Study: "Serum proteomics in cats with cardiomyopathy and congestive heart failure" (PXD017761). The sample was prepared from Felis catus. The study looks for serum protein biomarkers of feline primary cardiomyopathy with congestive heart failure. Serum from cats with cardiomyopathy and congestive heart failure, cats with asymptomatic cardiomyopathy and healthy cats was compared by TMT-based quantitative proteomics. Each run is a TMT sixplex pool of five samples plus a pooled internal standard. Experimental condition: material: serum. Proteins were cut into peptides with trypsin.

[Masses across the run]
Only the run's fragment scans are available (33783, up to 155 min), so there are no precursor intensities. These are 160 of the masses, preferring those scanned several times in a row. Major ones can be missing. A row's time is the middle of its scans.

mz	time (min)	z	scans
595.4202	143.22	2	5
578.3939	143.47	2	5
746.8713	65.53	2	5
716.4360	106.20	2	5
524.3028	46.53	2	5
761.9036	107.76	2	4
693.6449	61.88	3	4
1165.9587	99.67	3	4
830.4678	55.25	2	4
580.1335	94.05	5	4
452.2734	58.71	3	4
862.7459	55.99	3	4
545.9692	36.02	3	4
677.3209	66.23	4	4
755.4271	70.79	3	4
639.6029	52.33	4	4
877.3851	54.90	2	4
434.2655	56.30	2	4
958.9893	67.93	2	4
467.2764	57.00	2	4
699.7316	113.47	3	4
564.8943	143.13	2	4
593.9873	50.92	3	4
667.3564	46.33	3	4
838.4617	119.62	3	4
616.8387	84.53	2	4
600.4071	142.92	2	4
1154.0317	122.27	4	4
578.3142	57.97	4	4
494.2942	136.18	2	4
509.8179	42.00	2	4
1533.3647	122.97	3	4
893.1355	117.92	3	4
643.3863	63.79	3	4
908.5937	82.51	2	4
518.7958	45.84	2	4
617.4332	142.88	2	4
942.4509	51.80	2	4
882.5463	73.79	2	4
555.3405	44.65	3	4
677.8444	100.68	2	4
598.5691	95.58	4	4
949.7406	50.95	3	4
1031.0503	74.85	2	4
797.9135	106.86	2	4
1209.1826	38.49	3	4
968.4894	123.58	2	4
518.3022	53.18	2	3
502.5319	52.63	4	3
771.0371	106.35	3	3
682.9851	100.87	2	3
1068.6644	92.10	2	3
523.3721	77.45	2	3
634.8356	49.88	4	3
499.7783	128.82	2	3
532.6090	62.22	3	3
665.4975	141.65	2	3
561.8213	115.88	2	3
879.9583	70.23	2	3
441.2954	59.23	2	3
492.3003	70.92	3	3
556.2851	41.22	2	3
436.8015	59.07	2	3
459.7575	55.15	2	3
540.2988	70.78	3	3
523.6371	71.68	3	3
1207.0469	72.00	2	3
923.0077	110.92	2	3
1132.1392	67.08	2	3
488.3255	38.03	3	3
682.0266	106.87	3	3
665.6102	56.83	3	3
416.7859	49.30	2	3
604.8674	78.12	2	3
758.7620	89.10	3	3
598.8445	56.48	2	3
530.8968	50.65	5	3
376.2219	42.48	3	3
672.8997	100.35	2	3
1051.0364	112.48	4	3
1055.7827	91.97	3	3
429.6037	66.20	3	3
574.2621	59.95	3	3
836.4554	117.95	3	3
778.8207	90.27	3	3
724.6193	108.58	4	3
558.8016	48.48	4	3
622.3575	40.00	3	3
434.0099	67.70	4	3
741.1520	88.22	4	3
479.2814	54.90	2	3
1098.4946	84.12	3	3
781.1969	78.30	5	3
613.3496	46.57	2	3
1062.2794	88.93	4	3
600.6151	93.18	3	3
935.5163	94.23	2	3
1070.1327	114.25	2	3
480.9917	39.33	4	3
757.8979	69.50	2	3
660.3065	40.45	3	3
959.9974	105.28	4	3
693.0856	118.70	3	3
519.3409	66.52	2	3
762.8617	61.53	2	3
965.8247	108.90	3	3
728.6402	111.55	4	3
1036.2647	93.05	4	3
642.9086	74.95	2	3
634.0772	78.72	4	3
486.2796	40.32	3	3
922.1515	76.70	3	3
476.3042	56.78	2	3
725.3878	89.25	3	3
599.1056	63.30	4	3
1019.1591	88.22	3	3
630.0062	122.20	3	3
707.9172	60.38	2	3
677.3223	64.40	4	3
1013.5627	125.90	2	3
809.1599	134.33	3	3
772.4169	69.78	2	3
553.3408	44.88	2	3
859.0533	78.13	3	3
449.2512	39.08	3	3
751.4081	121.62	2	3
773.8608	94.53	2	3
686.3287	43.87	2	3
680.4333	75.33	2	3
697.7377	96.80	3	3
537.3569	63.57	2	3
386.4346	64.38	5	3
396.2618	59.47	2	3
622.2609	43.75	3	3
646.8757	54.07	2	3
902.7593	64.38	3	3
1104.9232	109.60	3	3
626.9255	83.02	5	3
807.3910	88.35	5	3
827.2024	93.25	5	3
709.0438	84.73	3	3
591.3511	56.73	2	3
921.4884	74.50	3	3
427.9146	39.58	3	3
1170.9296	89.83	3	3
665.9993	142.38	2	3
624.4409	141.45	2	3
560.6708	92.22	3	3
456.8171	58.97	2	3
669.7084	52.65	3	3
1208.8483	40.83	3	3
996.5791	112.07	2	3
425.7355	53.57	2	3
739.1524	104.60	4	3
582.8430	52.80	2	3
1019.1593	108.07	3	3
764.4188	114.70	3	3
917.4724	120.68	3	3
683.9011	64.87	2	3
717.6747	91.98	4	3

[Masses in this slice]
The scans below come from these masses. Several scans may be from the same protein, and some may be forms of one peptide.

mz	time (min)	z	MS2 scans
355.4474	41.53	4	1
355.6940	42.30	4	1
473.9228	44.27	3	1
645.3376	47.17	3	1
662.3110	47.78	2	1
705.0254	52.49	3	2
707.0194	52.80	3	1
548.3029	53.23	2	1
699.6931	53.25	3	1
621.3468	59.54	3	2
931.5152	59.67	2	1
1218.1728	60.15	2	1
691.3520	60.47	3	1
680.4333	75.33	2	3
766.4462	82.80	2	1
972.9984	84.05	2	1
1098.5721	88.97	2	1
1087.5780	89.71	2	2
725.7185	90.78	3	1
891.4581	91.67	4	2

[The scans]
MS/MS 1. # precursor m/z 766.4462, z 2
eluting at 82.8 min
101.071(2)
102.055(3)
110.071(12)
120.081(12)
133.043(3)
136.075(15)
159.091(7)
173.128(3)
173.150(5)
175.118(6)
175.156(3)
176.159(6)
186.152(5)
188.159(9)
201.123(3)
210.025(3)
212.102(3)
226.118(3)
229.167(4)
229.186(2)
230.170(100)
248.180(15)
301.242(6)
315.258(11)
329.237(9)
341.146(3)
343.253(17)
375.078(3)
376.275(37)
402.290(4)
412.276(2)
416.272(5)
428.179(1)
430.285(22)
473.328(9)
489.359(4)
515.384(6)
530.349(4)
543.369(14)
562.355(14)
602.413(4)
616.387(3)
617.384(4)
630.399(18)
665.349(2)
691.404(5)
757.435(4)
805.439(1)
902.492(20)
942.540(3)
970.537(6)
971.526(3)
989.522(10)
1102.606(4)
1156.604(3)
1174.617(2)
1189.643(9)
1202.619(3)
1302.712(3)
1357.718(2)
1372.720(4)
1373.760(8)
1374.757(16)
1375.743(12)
Top hit: [TMT6plex]-LSLSPNEWK[TMT6plex]
Probability correct: 99%
Other contenders: none
Identified fragments: immonium E (102.055) | immonium W (159.091) | tag ion (230.170) | a1 (315.258) | int. PNE (341.146) | b1 (343.253) | y1 (376.275) | a2 (402.290) | b2-H2O (412.276) | int. SPNE (428.179) | b2 (430.285) | b3 (543.369) | y2 (562.355) | b4 (630.399) | parent-H2O^2 (757.435) | y4 (805.439) | y5 (902.492) | a7 (942.540) | b7 (970.537) | y6 (989.522) | y7 (1102.606) | y8 (1189.643)

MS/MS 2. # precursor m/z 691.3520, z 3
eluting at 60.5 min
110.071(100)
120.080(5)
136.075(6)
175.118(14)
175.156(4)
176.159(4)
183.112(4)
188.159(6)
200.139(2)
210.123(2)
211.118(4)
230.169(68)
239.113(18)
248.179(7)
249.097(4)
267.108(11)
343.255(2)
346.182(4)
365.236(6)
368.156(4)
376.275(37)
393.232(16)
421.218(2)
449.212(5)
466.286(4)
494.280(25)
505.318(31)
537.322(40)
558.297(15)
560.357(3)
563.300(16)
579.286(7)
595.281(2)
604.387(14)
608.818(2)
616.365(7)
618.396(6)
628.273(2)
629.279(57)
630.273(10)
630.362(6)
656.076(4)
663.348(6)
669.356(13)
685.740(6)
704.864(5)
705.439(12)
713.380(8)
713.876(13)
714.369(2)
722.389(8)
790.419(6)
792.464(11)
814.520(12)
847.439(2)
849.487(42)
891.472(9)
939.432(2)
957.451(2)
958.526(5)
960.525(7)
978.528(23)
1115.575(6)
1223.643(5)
Top hit: [TMT6plex]-FTC[Trioxidation]QVTHEGSTVEK[TMT6plex]
Probability correct: 85%
Other contenders: none
Identified fragments: immonium H (110.071) | immonium F (120.080) | int. TH-CO (211.118) | tag ion (230.169) | int. TH (239.113) | int. HE-H2O (249.097) | int. HE (267.108) | int. THE (368.156) | y1 (376.275) | y2 (505.318) | y8^2 (558.297) | y3 (604.387) | y9^2 (608.818) | b3 (629.279) | y4 (705.439) | y11-H2O^2 (713.380) | y11-NH3^2 (713.876) | y11^2 (722.389) | y5 (792.464) | y6 (849.487) | b6 (957.451) | y7-H2O (960.525) | y7 (978.528)

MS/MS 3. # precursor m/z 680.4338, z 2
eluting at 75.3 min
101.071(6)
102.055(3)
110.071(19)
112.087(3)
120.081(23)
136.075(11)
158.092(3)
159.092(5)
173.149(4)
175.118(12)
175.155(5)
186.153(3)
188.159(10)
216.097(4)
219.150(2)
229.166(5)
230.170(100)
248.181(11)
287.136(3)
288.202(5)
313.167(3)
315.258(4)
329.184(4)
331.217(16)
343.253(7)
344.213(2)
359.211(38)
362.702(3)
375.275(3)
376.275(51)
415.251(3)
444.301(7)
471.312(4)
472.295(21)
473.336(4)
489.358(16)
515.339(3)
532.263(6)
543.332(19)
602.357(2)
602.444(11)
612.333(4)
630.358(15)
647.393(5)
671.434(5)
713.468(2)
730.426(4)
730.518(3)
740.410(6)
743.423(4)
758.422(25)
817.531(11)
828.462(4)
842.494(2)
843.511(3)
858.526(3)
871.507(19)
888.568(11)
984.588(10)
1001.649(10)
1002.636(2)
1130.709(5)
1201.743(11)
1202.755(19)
Top hit: [TMT6plex]-ELASQLIK[TMT6plex]
Probability correct: 99%
Other contenders: none
Identified fragments: immonium Q (101.071) | immonium E (102.055) | int. SQ (216.097) | tag ion (230.170) | int. ASQ (287.136) | a1 (331.217) | b1 (359.211) | y1 (376.275) | a2 (444.301) | b2 (472.295) | y2 (489.358) | a3 (515.339) | b3 (543.332) | y3 (602.444) | b4 (630.358) | y4-NH3 (713.468) | a5 (730.426) | b5-H2O (740.410) | b5 (758.422) | y5 (817.531) | a6 (843.511) | b6 (871.507) | y6 (888.568) | b7 (984.588) | y7 (1001.649)

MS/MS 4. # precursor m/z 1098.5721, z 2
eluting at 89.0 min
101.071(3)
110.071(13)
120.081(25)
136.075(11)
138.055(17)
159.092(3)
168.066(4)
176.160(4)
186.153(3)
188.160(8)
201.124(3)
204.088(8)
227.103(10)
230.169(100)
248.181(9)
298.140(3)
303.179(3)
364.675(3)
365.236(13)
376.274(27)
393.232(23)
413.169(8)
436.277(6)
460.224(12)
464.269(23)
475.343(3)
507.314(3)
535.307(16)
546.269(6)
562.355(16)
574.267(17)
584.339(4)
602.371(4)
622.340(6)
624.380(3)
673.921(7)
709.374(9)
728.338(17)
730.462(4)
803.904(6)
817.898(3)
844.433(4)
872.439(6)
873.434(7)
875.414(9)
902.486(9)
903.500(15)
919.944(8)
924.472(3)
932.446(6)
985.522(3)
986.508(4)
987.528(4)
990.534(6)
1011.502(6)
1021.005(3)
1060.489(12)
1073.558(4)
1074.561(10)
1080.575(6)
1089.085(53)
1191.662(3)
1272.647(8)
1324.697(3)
Top hit: [TMT6plex]-YAASSYLSLSPNEWK[TMT6plex] plus a sodium ion in place of a proton (+21.982 Da), site not determined
Probability correct: 90%
Other contenders: none
Identified fragments: immonium Y (136.075) | immonium W (159.092) | tag ion (230.169) | a1 (365.236) | y1 (376.274) | b1 (393.232) | a2 (436.277) | b2 (464.269) | a3 (507.314) | b3 (535.307) | y2 (562.355) | b4 (622.340) | b5 (709.374) | a6 (844.433) | b6 (872.439) | y5 (924.472) | b7 (985.522) | y6 (1011.502) | b10 (1272.647) | y9 (1324.697)

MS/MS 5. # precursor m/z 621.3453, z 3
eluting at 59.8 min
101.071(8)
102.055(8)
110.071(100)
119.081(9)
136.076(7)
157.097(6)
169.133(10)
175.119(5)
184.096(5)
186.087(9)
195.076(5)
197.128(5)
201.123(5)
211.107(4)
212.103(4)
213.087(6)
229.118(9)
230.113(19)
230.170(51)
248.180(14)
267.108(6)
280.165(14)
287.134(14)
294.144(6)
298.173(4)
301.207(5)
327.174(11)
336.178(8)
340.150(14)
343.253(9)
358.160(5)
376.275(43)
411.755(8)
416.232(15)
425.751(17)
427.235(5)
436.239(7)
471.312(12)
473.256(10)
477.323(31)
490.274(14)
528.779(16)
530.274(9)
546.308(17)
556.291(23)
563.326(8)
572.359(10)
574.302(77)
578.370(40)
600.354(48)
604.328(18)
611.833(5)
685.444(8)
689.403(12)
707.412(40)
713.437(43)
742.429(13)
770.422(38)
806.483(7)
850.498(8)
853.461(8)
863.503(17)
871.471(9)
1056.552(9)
Top hit: [TMT6plex]-ADGTPVTQGVETTK[TMT6plex]
Probability correct: 99%
Other contenders: none
Identified fragments: immonium Q (101.071) | immonium E (102.055) | tag ion (230.170) | int. TPV-H2O (280.165) | int. TQG (287.134) | int. TPV (298.173) | b1 (301.207) | y1 (376.275) | b2 (416.232) | b3 (473.256) | y2 (477.323) | a4 (546.308) | b4-H2O (556.291) | b4 (574.302) | y3 (578.370) | y4-H2O (689.403) | y4 (707.412) | a6 (742.429) | b6 (770.422) | y5 (806.483) | b7-H2O (853.461) | y6 (863.503) | b7 (871.471) | b9 (1056.552)

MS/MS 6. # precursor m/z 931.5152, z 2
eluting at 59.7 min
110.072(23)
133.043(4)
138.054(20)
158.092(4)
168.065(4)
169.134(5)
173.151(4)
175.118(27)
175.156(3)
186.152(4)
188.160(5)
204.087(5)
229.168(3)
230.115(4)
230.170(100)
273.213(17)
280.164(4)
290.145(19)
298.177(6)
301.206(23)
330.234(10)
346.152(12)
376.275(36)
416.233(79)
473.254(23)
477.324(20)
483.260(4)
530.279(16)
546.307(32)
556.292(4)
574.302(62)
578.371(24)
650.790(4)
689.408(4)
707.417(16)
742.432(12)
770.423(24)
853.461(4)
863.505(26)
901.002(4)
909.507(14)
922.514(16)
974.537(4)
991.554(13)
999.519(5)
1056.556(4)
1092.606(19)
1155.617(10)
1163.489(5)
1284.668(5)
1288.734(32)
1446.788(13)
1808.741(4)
The same neutral mass as scan 5, at another charge and at about the same time. Recurring here: scan 5's b4, b6, b9, y1, y2, y3, y4 and y6.
Top hit: [TMT6plex]-ADGTPVTQGVETTK[TMT6plex]
Probability correct: 99%
Other contenders: none
Identified fragments: int. TQ (230.115) | tag ion (230.170) | a1 (273.213) | int. TPV-H2O (280.164) | int. TPV (298.177) | b1 (301.206) | y1 (376.275) | b2 (416.233) | b3 (473.254) | y2 (477.324) | a4 (546.307) | b4-H2O (556.292) | b4 (574.302) | y3 (578.371) | y4-H2O (689.408) | y4 (707.417) | a6 (742.432) | b6 (770.423) | b7-H2O (853.461) | y6 (863.505) | parent-H2O^2 (922.514) | y7-NH3 (974.537) | y7 (991.554) | b8 (999.519) | b9 (1056.556) | y8 (1092.606) | b10 (1155.617) | b11 (1284.668) | y10 (1288.734) | y12 (1446.788)

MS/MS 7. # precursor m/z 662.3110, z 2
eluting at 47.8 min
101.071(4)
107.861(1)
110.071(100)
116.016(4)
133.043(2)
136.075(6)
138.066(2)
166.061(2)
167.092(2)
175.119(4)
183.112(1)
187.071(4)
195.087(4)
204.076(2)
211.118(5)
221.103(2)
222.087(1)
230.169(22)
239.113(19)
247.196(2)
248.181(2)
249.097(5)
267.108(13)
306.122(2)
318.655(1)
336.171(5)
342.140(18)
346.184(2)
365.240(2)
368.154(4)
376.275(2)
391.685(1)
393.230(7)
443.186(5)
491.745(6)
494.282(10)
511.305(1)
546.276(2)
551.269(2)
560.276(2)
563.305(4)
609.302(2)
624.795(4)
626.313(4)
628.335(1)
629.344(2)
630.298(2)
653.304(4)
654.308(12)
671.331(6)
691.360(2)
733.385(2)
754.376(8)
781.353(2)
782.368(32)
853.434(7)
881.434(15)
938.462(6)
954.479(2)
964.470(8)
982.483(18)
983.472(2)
Top hit: [TMT6plex]-YTC[Carbamidomethyl]QVTHEG
Probability correct: 99%
Other contenders: none
Identified fragments: immonium Q (101.071) | immonium H (110.071) | immonium C(cam) (133.043) | immonium Y (136.075) | y2-H2O (187.071) | int. TH-CO (211.118) | int. TH-H2O (221.103) | tag ion (230.169) | int. TH (239.113) | int. HE-H2O (249.097) | int. HE (267.108) | y3 (342.140) | a1 (365.240) | int. THE (368.154) | b1 (393.230) | y4 (443.186) | b2 (494.282) | b7-H2O^2 (551.269) | b7^2 (560.276) | b8^2 (624.795) | a3 (626.313) | parent-H2O^2 (653.304) | b3 (654.308) | a4 (754.376) | b4 (782.368) | b5 (881.434) | b6-H2O (964.470) | b6 (982.483)

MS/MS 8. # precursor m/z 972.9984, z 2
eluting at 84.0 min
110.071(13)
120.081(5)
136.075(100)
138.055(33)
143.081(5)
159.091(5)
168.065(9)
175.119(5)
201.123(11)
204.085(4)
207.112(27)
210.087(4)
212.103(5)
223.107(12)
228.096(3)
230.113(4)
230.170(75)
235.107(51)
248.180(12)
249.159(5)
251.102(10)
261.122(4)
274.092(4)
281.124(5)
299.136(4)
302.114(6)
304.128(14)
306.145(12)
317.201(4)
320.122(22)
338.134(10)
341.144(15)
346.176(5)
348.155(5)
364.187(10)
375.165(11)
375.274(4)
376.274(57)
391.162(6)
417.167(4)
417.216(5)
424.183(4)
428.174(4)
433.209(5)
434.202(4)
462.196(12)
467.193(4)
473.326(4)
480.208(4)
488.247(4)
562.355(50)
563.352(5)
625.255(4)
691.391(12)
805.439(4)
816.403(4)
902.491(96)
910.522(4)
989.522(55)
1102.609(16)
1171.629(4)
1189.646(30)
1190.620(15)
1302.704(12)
Against scan 1, this peptide measures about 413.10 Da heavier. The peaks in common include that scan's y1, y2, y4, y5, y6, y7 and y8.
Top hit: YAASSYLSLSPNEWK[TMT6plex]
Probability correct: 99%
Other contenders: none
Identified fragments: immonium Y (136.075) | int. AA (143.081) | immonium W (159.091) | int. LS (201.123) | a2 (207.112) | int. PN (212.103) | int. SY-CO (223.107) | int. AAS (230.113) | tag ion (230.170) | b2 (235.107) | int. SY (251.102) | int. SPN-H2O (281.124) | int. SPN (299.136) | b3 (306.145) | int. SSY-H2O (320.122) | int. SSY (338.134) | int. PNE (341.144) | int. SYL-H2O (346.176) | int. SYL (364.187) | b4-H2O (375.165) | y1 (376.274) | int. SPNE (428.174) | b5-H2O (462.196) | b5 (480.208) | y2 (562.355) | b6-H2O (625.255) | y3 (691.391) | y4 (805.439) | y5 (902.491) | y6 (989.522) | y7 (1102.609) | y8-H2O (1171.629) | y8 (1189.646)

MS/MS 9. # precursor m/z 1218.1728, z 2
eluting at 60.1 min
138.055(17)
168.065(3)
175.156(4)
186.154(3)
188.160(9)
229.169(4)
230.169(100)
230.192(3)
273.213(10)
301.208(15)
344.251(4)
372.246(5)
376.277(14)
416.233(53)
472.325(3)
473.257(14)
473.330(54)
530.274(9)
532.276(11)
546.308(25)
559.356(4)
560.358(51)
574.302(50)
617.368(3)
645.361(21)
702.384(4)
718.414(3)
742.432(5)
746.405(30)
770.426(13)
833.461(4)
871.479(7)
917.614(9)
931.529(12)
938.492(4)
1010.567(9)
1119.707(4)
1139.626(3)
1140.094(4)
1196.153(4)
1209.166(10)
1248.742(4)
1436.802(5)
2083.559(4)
Top hit: [TMT6plex]-ADGTPVTQGMETTK[TMT6plex]PSK[TMT6plex]
Probability correct: 99%
Other contenders: none
Identified fragments: tag ion (230.169) | a1 (273.213) | b1 (301.208) | y1 (376.277) | b2 (416.233) | b3 (473.257) | a4 (546.308) | y3 (560.358) | b4 (574.302) | a6 (742.432) | b6 (770.426) | y11^2 (833.461) | b7 (871.479) | y4 (917.614) | y13^2 (931.529) | b14^2 (938.492) | y15^2 (1010.567) | y6 (1119.707) | parent-H2O^2 (1209.166) | y7 (1248.742) | y9 (1436.802)

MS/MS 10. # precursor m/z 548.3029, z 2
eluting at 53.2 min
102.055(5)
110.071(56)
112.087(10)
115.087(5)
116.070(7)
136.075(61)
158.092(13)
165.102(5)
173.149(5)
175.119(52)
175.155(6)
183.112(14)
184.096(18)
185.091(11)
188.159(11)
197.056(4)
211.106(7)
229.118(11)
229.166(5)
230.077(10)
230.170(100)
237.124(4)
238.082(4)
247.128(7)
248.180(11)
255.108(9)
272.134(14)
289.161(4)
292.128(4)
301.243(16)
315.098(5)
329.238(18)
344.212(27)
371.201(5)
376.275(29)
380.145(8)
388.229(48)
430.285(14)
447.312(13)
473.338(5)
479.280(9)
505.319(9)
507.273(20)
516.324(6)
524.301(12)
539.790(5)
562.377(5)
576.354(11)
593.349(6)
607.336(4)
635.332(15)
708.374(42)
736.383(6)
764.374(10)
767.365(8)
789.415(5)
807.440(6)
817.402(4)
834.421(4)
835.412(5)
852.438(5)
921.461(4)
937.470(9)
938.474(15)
Top hit: [TMT6plex]-VTYDVNR
Probability correct: 99%
Other contenders: none
Identified fragments: immonium R-NH3 (112.087) | immonium Y (136.075) | y1-NH3 (158.092) | y1 (175.119) | tag ion (230.170) | y2-NH3 (272.134) | y2 (289.161) | a1 (301.243) | b1 (329.238) | y3-NH3 (371.201) | int. TYD (380.145) | y3 (388.229) | b2 (430.285) | parent-NH3^2 (539.790) | b3 (593.349) | b4 (708.374) | y6 (767.365) | b5 (807.440)

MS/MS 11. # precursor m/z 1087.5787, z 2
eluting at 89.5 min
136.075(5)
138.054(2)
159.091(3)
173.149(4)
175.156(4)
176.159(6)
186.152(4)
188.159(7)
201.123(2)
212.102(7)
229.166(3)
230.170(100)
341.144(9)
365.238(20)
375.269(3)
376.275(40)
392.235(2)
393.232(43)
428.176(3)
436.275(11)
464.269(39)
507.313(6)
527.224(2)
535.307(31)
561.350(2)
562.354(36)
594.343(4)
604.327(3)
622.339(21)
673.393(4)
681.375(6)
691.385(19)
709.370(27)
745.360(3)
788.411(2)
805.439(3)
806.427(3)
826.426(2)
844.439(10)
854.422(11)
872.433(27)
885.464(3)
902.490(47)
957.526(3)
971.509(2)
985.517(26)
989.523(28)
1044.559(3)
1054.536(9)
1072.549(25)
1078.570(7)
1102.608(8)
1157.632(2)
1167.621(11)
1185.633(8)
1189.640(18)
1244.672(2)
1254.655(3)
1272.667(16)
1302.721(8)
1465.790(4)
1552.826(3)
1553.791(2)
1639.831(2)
Against scan 8, the neutral mass is about 229.16 Da heavier. Shared peaks include that scan's y1, y2, y4, y5, y6, y7 and y8. Shifted by that mass: scan 8's b2 to 464.269, b3 to 535.307, b5 to 709.370.
Top hit: [TMT6plex]-YAASSYLSLSPNEWK[TMT6plex]
Probability correct: 99%
Other contenders: none
Identified fragments: immonium Y (136.075) | immonium W (159.091) | int. LS (201.123) | int. PN (212.102) | tag ion (230.170) | int. PNE (341.144) | a1 (365.238) | y1 (376.275) | b1 (393.232) | int. SPNE (428.176) | a2 (436.275) | b2 (464.269) | a3 (507.313) | int. PNEW (527.224) | b3 (535.307) | y2 (562.354) | a4 (594.343) | b4-H2O (604.327) | b4 (622.339) | a5 (681.375) | b5 (709.370) | y4-NH3 (788.411) | y4 (805.439) | a6 (844.439) | b6-H2O (854.422) | b6 (872.433) | y5-NH3 (885.464) | y5 (902.490) | a7 (957.526) | y6-H2O (971.509) | b7 (985.517) | y6 (989.523) | a8 (1044.559) | b8-H2O (1054.536) | b8 (1072.549) | parent-H2O^2 (1078.570) | y7 (1102.608) | a9 (1157.632) | b9-H2O (1167.621) | b9 (1185.633) | y8 (1189.640) | a10 (1244.672) | b10-H2O (1254.655) | b10 (1272.667) | y9 (1302.721) | y10 (1465.790) | y11 (1552.826)

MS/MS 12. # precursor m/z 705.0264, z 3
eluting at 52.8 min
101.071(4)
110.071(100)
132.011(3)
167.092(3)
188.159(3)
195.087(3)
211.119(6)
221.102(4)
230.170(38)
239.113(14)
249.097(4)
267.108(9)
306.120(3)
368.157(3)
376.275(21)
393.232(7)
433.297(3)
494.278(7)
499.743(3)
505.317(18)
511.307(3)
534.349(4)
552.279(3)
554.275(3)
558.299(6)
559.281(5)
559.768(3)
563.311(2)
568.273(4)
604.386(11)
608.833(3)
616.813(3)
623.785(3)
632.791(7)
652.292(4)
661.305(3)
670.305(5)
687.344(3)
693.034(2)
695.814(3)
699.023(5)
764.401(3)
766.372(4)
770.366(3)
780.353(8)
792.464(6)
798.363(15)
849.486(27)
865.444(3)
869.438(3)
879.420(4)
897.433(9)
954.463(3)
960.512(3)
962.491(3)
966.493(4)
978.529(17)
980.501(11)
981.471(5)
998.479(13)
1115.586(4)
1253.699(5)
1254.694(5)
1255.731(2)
Top hit: no confident match

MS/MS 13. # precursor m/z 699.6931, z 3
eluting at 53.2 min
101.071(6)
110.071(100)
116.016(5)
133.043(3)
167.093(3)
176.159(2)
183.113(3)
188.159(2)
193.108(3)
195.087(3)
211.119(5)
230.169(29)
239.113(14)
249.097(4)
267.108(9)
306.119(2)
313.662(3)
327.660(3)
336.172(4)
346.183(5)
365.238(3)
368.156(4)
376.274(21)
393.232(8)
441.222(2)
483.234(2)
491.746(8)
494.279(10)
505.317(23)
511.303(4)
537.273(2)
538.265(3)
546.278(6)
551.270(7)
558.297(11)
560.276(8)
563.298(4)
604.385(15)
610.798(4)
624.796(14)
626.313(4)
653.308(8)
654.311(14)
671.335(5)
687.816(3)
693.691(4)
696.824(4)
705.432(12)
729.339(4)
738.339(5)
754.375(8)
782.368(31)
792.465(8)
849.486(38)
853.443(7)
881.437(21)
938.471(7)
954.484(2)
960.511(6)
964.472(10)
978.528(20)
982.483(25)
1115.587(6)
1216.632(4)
Against scan 7, the neutral mass is about 773.45 Da heavier. Shared peaks include that scan's b1, b2, b3, b4, b5, b6, b7^2 and b8^2. Shifted by that mass: scan 7's y3 to 1115.587 (y8 here), y4 to 1216.632 (y9 here).
Top hit: [TMT6plex]-YTC[Carbamidomethyl]QVTHEGSTVEK[TMT6plex]
Probability correct: 99%
Other contenders: none
Identified fragments: immonium Q (101.071) | immonium H (110.071) | immonium C(cam) (133.043) | int. TH-CO (211.119) | tag ion (230.169) | int. TH (239.113) | int. HE-H2O (249.097) | int. HE (267.108) | a1 (365.238) | int. THE (368.156) | y1 (376.274) | b1 (393.232) | b2 (494.279) | y2 (505.317) | b7-H2O^2 (551.270) | y8^2 (558.297) | b7^2 (560.276) | y3 (604.385) | b8^2 (624.796) | a3 (626.313) | b9^2 (653.308) | b3 (654.311) | b10-H2O^2 (687.816) | parent-H2O^3 (693.691) | b10^2 (696.824) | y4 (705.432) | b11-H2O^2 (738.339) | a4 (754.375) | b4 (782.368) | y5 (792.465) | y6 (849.486) | a5 (853.443) | b5 (881.437) | a6 (954.484) | y7-H2O (960.511) | b6-H2O (964.472) | y7 (978.528) | b6 (982.483) | y8 (1115.587) | y9 (1216.632)

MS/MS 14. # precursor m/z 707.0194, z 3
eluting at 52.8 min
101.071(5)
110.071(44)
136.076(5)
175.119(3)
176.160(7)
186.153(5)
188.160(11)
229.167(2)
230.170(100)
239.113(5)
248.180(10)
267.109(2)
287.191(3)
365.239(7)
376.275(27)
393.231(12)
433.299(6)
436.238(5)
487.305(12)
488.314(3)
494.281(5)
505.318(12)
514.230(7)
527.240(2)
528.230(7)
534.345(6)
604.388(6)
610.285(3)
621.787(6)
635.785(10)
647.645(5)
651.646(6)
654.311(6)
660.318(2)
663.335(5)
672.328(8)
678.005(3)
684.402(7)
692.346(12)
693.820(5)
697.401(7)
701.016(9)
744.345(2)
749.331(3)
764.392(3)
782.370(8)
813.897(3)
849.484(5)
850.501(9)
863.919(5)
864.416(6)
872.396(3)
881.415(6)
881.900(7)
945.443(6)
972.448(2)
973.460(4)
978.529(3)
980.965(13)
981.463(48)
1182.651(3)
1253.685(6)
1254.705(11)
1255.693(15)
Compared with scan 13, this peptide measures about 21.98 Da heavier. Shared peaks include that scan's b1, b2, b3, b4, y1, y2, y3 and y6. Moved by the same mass, divided by the ion's charge: that scan's b8^2 to 635.785.
Top hit: [TMT6plex]-YTC[Carbamidomethyl]QVTHEGSTVEK[TMT6plex] with a sodium ion in place of a proton (+21.982 Da) (unlocalised)
Probability correct: 90%
Other contenders: none
Identified fragments: immonium Q (101.071) | immonium H (110.071) | immonium Y (136.076) | tag ion (230.170) | a1 (365.239) | y1 (376.275) | b1 (393.231) | y2-H2O (487.305) | b2 (494.281) | y2 (505.318) | y3 (604.388) | b8^2 (635.785) | b3 (654.311) | parent-H2O^3 (701.016) | b11-H2O^2 (749.331) | b4 (782.370) | y6 (849.484) | y13^2 (863.919) | b5-NH3 (864.416) | b13^2 (872.396)

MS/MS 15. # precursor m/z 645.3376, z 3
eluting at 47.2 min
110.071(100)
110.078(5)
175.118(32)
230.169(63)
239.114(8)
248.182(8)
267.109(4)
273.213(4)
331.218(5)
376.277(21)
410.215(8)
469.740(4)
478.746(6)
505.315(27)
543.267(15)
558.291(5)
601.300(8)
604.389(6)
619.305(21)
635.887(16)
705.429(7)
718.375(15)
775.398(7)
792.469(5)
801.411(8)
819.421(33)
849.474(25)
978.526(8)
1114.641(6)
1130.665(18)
Relative to scan 13, the neutral mass is about 163.07 Da lighter. The peaks in common include that scan's y1, y2, y3, y4, y5, y6, y7 and y8^2. Moved by the same mass, divided by the ion's charge: that scan's b2 to 331.218 (b1 here), b4 to 619.305 (b3 here), b5 to 718.375 (b4 here), b6 to 819.421 (b5 here), b7^2 to 478.746 (b6^2 here).
Top hit: [TMT6plex]-TC[Carbamidomethyl]QVTHEGSTVEK[TMT6plex]
Probability correct: 99%
Other contenders: none
Identified fragments: immonium H (110.071) | tag ion (230.169) | int. TH (239.114) | int. HE (267.109) | b1 (331.218) | y1 (376.277) | b6-H2O^2 (469.740) | b6^2 (478.746) | y2 (505.315) | b7^2 (543.267) | y8^2 (558.291) | b3-H2O (601.300) | y3 (604.389) | b3 (619.305) | y4 (705.429) | b4 (718.375) | y5 (792.469) | b5-H2O (801.411) | b5 (819.421) | y6 (849.474) | y7 (978.526)

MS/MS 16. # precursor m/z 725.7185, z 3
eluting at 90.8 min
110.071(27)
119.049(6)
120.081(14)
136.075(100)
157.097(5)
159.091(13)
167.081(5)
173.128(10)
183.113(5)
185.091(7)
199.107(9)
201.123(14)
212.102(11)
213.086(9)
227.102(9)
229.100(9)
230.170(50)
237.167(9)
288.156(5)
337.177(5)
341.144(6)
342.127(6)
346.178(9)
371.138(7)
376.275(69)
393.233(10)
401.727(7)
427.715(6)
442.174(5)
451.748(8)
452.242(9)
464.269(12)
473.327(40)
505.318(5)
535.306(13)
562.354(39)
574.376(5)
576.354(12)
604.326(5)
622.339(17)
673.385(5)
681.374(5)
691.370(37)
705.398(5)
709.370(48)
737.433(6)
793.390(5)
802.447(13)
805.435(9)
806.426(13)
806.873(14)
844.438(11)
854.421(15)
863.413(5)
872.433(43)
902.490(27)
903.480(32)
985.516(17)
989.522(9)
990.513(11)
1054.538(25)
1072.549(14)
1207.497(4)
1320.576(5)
Top hit: [TMT6plex]-YAASSYLSLSPNEWK[TMT6plex] selected as M+1
Probability correct: 50%
Other contenders: [TMT6plex]-YAASSYLSLSPN[Deamidated]EWK[TMT6plex] (35%)
Identified fragments, taking the likeliest candidate: immonium Y (136.075) | int. SP-CO (157.097) | immonium W (159.091) | int. SP-H2O (167.081) | int. LS-CO (173.128) | int. LS-H2O (183.113) | int. SP (185.091) | int. LS (201.123) | int. PN (212.102) | tag ion (230.170) | int. SLS (288.156) | int. PNE (341.144) | y1 (376.275) | b1 (393.233) | y5^2 (451.748) | b2 (464.269) | b3 (535.306) | y2 (562.354) | b4-H2O (604.326) | b4 (622.339) | y3-H2O (673.385) | a5 (681.374) | b5 (709.370) | y4 (805.435) | a6 (844.438) | b6-H2O (854.421) | b6 (872.433) | y5 (902.490) | b7 (985.516) | y6 (989.522) | b8-H2O (1054.538) | b8 (1072.549)

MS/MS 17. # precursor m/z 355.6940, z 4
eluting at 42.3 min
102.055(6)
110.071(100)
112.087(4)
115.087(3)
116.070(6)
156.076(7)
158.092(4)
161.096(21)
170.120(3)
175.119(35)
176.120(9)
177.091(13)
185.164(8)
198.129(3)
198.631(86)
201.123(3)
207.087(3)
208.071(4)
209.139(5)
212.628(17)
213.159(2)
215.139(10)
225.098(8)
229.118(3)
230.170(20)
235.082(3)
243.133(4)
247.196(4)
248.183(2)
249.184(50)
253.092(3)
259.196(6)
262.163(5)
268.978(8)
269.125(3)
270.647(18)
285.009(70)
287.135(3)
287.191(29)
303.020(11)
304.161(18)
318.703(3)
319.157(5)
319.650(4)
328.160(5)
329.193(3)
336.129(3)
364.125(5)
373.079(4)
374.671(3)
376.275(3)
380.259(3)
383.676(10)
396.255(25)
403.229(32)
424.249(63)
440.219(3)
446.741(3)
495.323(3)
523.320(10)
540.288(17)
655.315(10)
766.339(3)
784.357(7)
Top hit: [TMT6plex]-GHVLEN[Deamidated]HVER
Probability correct: 99%
Other contenders: none
Identified fragments: immonium E (102.055) | immonium H (110.071) | immonium R-NH3 (112.087) | y1-NH3 (158.092) | y1 (175.119) | y1 13C (176.120) | int. VL-CO (185.164) | int. VE-CO (201.123) | b2^2 (212.628) | int. VL (213.159) | int. LE-CO (215.139) | int. N[Deamidated]H-CO (225.098) | int. VE (229.118) | tag ion (230.170) | int. LE (243.133) | int. N[Deamidated]H (253.092) | a1 (259.196) | b3^2 (262.163) | y4^2 (270.647) | y2-NH3 (287.135) | b1 (287.191) | y2 (304.161) | b4^2 (318.703) | y5-H2O^2 (319.157) | y5-NH3^2 (319.650) | y5^2 (328.160) | y6-H2O^2 (383.676) | a2 (396.255) | y3 (403.229) | b2 (424.249) | y7-H2O^2 (440.219) | a3 (495.323) | b3 (523.320) | y4 (540.288) | y5 (655.315) | y6-H2O (766.339) | y6 (784.357)

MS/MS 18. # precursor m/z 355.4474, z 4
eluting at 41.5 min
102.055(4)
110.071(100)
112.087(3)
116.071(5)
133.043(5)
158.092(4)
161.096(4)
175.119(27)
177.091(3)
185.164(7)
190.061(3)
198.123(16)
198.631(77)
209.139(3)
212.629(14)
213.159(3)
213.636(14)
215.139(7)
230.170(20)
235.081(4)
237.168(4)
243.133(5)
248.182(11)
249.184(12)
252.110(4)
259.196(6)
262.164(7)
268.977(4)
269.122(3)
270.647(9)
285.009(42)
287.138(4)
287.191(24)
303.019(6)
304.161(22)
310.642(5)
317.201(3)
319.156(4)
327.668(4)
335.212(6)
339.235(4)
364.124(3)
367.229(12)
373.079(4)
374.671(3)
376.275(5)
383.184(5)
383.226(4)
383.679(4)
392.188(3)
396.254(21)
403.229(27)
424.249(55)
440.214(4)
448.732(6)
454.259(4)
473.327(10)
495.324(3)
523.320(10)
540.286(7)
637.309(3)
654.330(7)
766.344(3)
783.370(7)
Against scan 17, the neutral mass is about 0.99 Da lighter. Recurring here: scan 17's b2^2, b3, b3^2, y1, y2, y3, y4 and y4^2. Moved by the same mass, divided by the ion's charge: scan 17's y5 to 654.330, y5^2 to 327.668, y6 to 783.370.
Top hit: [TMT6plex]-GHVLENHVER
Probability correct: 99%
Other contenders: none
Identified fragments: immonium E (102.055) | immonium H (110.071) | immonium R-NH3 (112.087) | y1-NH3 (158.092) | y1 (175.119) | int. VL-CO (185.164) | b2^2 (212.629) | int. VL (213.159) | int. LE-CO (215.139) | tag ion (230.170) | int. LE (243.133) | int. NH (252.110) | a1 (259.196) | b3^2 (262.164) | y4^2 (270.647) | b1 (287.191) | y2 (304.161) | y5-NH3^2 (319.156) | y5^2 (327.668) | y6-H2O^2 (383.184) | b5^2 (383.226) | y6-NH3^2 (383.679) | y6^2 (392.188) | a2 (396.254) | y3 (403.229) | b2 (424.249) | y7-NH3^2 (440.214) | y7^2 (448.732) | a3 (495.324) | b3 (523.320) | y4 (540.286) | y5-NH3 (637.309) | y5 (654.330) | y6-NH3 (766.344) | y6 (783.370)

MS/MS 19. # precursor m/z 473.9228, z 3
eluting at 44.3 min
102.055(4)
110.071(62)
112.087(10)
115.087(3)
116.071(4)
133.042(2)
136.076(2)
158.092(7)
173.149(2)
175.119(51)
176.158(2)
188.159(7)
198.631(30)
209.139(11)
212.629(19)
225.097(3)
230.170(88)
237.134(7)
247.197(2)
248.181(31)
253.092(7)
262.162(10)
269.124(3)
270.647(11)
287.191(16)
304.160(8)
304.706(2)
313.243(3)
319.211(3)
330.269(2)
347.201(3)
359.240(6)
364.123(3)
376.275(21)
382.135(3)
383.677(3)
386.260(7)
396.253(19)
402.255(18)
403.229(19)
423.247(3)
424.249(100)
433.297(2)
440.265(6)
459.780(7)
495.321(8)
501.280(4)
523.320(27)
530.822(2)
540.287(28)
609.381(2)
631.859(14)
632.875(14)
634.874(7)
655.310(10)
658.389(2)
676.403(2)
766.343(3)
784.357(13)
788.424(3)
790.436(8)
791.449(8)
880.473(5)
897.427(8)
Same neutral mass as scan 17, at another charge, but 2 min later. The peaks in common include that scan's b3^2, y1, y2, y3, y4, y4^2, y5 and y6.
Top hit: [TMT6plex]-GHVLEN[Deamidated]HVER
Probability correct: 99%
Other contenders: none
Identified fragments: immonium E (102.055) | immonium H (110.071) | immonium R-NH3 (112.087) | y1-NH3 (158.092) | y1 (175.119) | int. HV-CO (209.139) | b2^2 (212.629) | int. N[Deamidated]H-CO (225.097) | tag ion (230.170) | int. HV (237.134) | int. N[Deamidated]H (253.092) | b3^2 (262.162) | y4^2 (270.647) | b1 (287.191) | y2 (304.160) | int. EN[Deamidated]H-H2O (364.123) | int. EN[Deamidated]H (382.135) | y6-H2O^2 (383.677) | a2 (396.253) | y3 (403.229) | b2 (424.249) | a3 (495.321) | b3 (523.320) | y4 (540.287) | y5 (655.310) | y6-H2O (766.343) | y6 (784.357) | b6 (880.473)

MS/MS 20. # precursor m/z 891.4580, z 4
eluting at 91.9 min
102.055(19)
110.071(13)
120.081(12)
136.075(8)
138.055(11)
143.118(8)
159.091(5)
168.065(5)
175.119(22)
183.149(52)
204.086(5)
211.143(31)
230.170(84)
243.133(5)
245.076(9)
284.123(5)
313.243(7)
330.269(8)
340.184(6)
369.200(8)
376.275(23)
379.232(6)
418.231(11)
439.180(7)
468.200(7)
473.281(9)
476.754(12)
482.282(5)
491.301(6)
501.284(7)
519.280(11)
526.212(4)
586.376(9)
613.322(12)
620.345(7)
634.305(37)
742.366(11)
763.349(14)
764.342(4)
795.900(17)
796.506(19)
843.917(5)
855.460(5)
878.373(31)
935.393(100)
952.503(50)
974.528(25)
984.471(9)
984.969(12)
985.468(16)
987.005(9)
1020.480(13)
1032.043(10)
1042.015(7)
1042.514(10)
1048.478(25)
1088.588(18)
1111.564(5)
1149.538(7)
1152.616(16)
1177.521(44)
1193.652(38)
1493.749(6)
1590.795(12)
Top hit: [TMT6plex]-GMTDEDGLEPIIDK[TMT6plex]PPEDSLPLEMLGHR
Probability correct: 99%
Other contenders: none
Identified fragments: immonium E (102.055) | immonium H (110.071) | y1 (175.119) | int. PI-CO (183.149) | int. PI (211.143) | tag ion (230.170) | int. LE (243.133) | int. DE (245.076) | int. LEP (340.184) | y3 (369.200) | b2 (418.231) | int. PPED (439.180) | y8^2 (476.754) | y4 (482.282) | b3 (519.280) | int. PPEDS (526.212) | int. IDK[TMT6plex] (586.376) | y5 (613.322) | b4 (634.305) | y6 (742.366) | b5 (763.349) | y14^2 (795.900) | int. PIIDK[TMT6plex] (796.506) | b6 (878.373) | b7 (935.393) | y8 (952.503) | y15^2 (974.528) | a8 (1020.480) | y16^2 (1032.043) | b8 (1048.478) | y17^2 (1088.588) | y10 (1152.616) | b9 (1177.521) | y19^2 (1193.652) | y13 (1493.749) | y14 (1590.795)

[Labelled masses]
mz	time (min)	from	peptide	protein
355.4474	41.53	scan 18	[TMT6plex]-GHVLENHVER	ITIH1
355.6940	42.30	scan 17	[TMT6plex]-GHVLEN[Deamidated]HVER	ITIH1
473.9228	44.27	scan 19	[TMT6plex]-GHVLEN[Deamidated]HVER	ITIH1
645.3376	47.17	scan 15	[TMT6plex]-TC[Carbamidomethyl]QVTHEGSTVEK[TMT6plex]	Ig-like domain-containing protein (A0ABI7XRN6)
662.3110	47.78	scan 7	[TMT6plex]-YTC[Carbamidomethyl]QVTHEG	a variant or close relative of Ig-like domain-containing protein (A0ABI7XRN6)
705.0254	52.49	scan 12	unlabelled	-
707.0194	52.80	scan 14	[TMT6plex]-YTC[Carbamidomethyl]QVTHEGSTVEK[TMT6plex] with a sodium ion in place of a proton (+21.982 Da); the site is not settled	a variant or close relative of Ig-like domain-containing protein (A0ABI7XRN6)
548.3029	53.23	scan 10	[TMT6plex]-VTYDVNR	ITIH1
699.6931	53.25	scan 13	[TMT6plex]-YTC[Carbamidomethyl]QVTHEGSTVEK[TMT6plex]	a variant or close relative of Ig-like domain-containing protein (A0ABI7XRN6)
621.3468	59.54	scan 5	[TMT6plex]-ADGTPVTQGVETTK[TMT6plex]	a variant or close relative of Ig-like domain-containing protein (A0ABI7XRN6)
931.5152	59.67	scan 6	[TMT6plex]-ADGTPVTQGVETTK[TMT6plex]	a variant or close relative of Ig-like domain-containing protein (A0ABI7XRN6)
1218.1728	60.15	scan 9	[TMT6plex]-ADGTPVTQGMETTK[TMT6plex]PSK[TMT6plex]	a variant or close relative of Ig-like domain-containing protein (A0ABI7XRN6)
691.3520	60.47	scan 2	[TMT6plex]-FTC[Trioxidation]QVTHEGSTVEK[TMT6plex]	Ig-like domain-containing protein (A0ABI7XRN6)
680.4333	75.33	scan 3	[TMT6plex]-ELASQLIK[TMT6plex]	ITIH1
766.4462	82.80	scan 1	[TMT6plex]-LSLSPNEWK[TMT6plex]	Ig-like domain-containing protein (A0ABI7XRN6)
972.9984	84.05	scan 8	YAASSYLSLSPNEWK[TMT6plex]	Ig-like domain-containing protein (A0ABI7XRN6)
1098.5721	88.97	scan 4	[TMT6plex]-YAASSYLSLSPNEWK[TMT6plex] + a sodium ion in place of a proton (+21.982 Da) (site open)	Ig-like domain-containing protein (A0ABI7XRN6)
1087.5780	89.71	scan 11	[TMT6plex]-YAASSYLSLSPNEWK[TMT6plex]	Ig-like domain-containing protein (A0ABI7XRN6)
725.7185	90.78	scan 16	[TMT6plex]-YAASSYLSLSPNEWK[TMT6plex] selected as M+1 (uncertain)	Ig-like domain-containing protein (A0ABI7XRN6)
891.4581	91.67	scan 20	[TMT6plex]-GMTDEDGLEPIIDK[TMT6plex]PPEDSLPLEMLGHR	ITIH1

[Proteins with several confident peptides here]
- Scans 1, 2, 4, 5, 6, 7, 8, 9, 11, 13, 14, 15 and 16: 8 peptides of Ig-like domain-containing protein (A0ABI7XRN6) or of its close relatives.
- Scans 3, 10, 17, 18, 19 and 20: 4 peptides of Inter-alpha-trypsin inhibitor heavy chain H1 (ITIH1, A0ABI8AD18). These scans cover residues 214-221, 257-263, 554-563 and 612-639 of its 910 residues.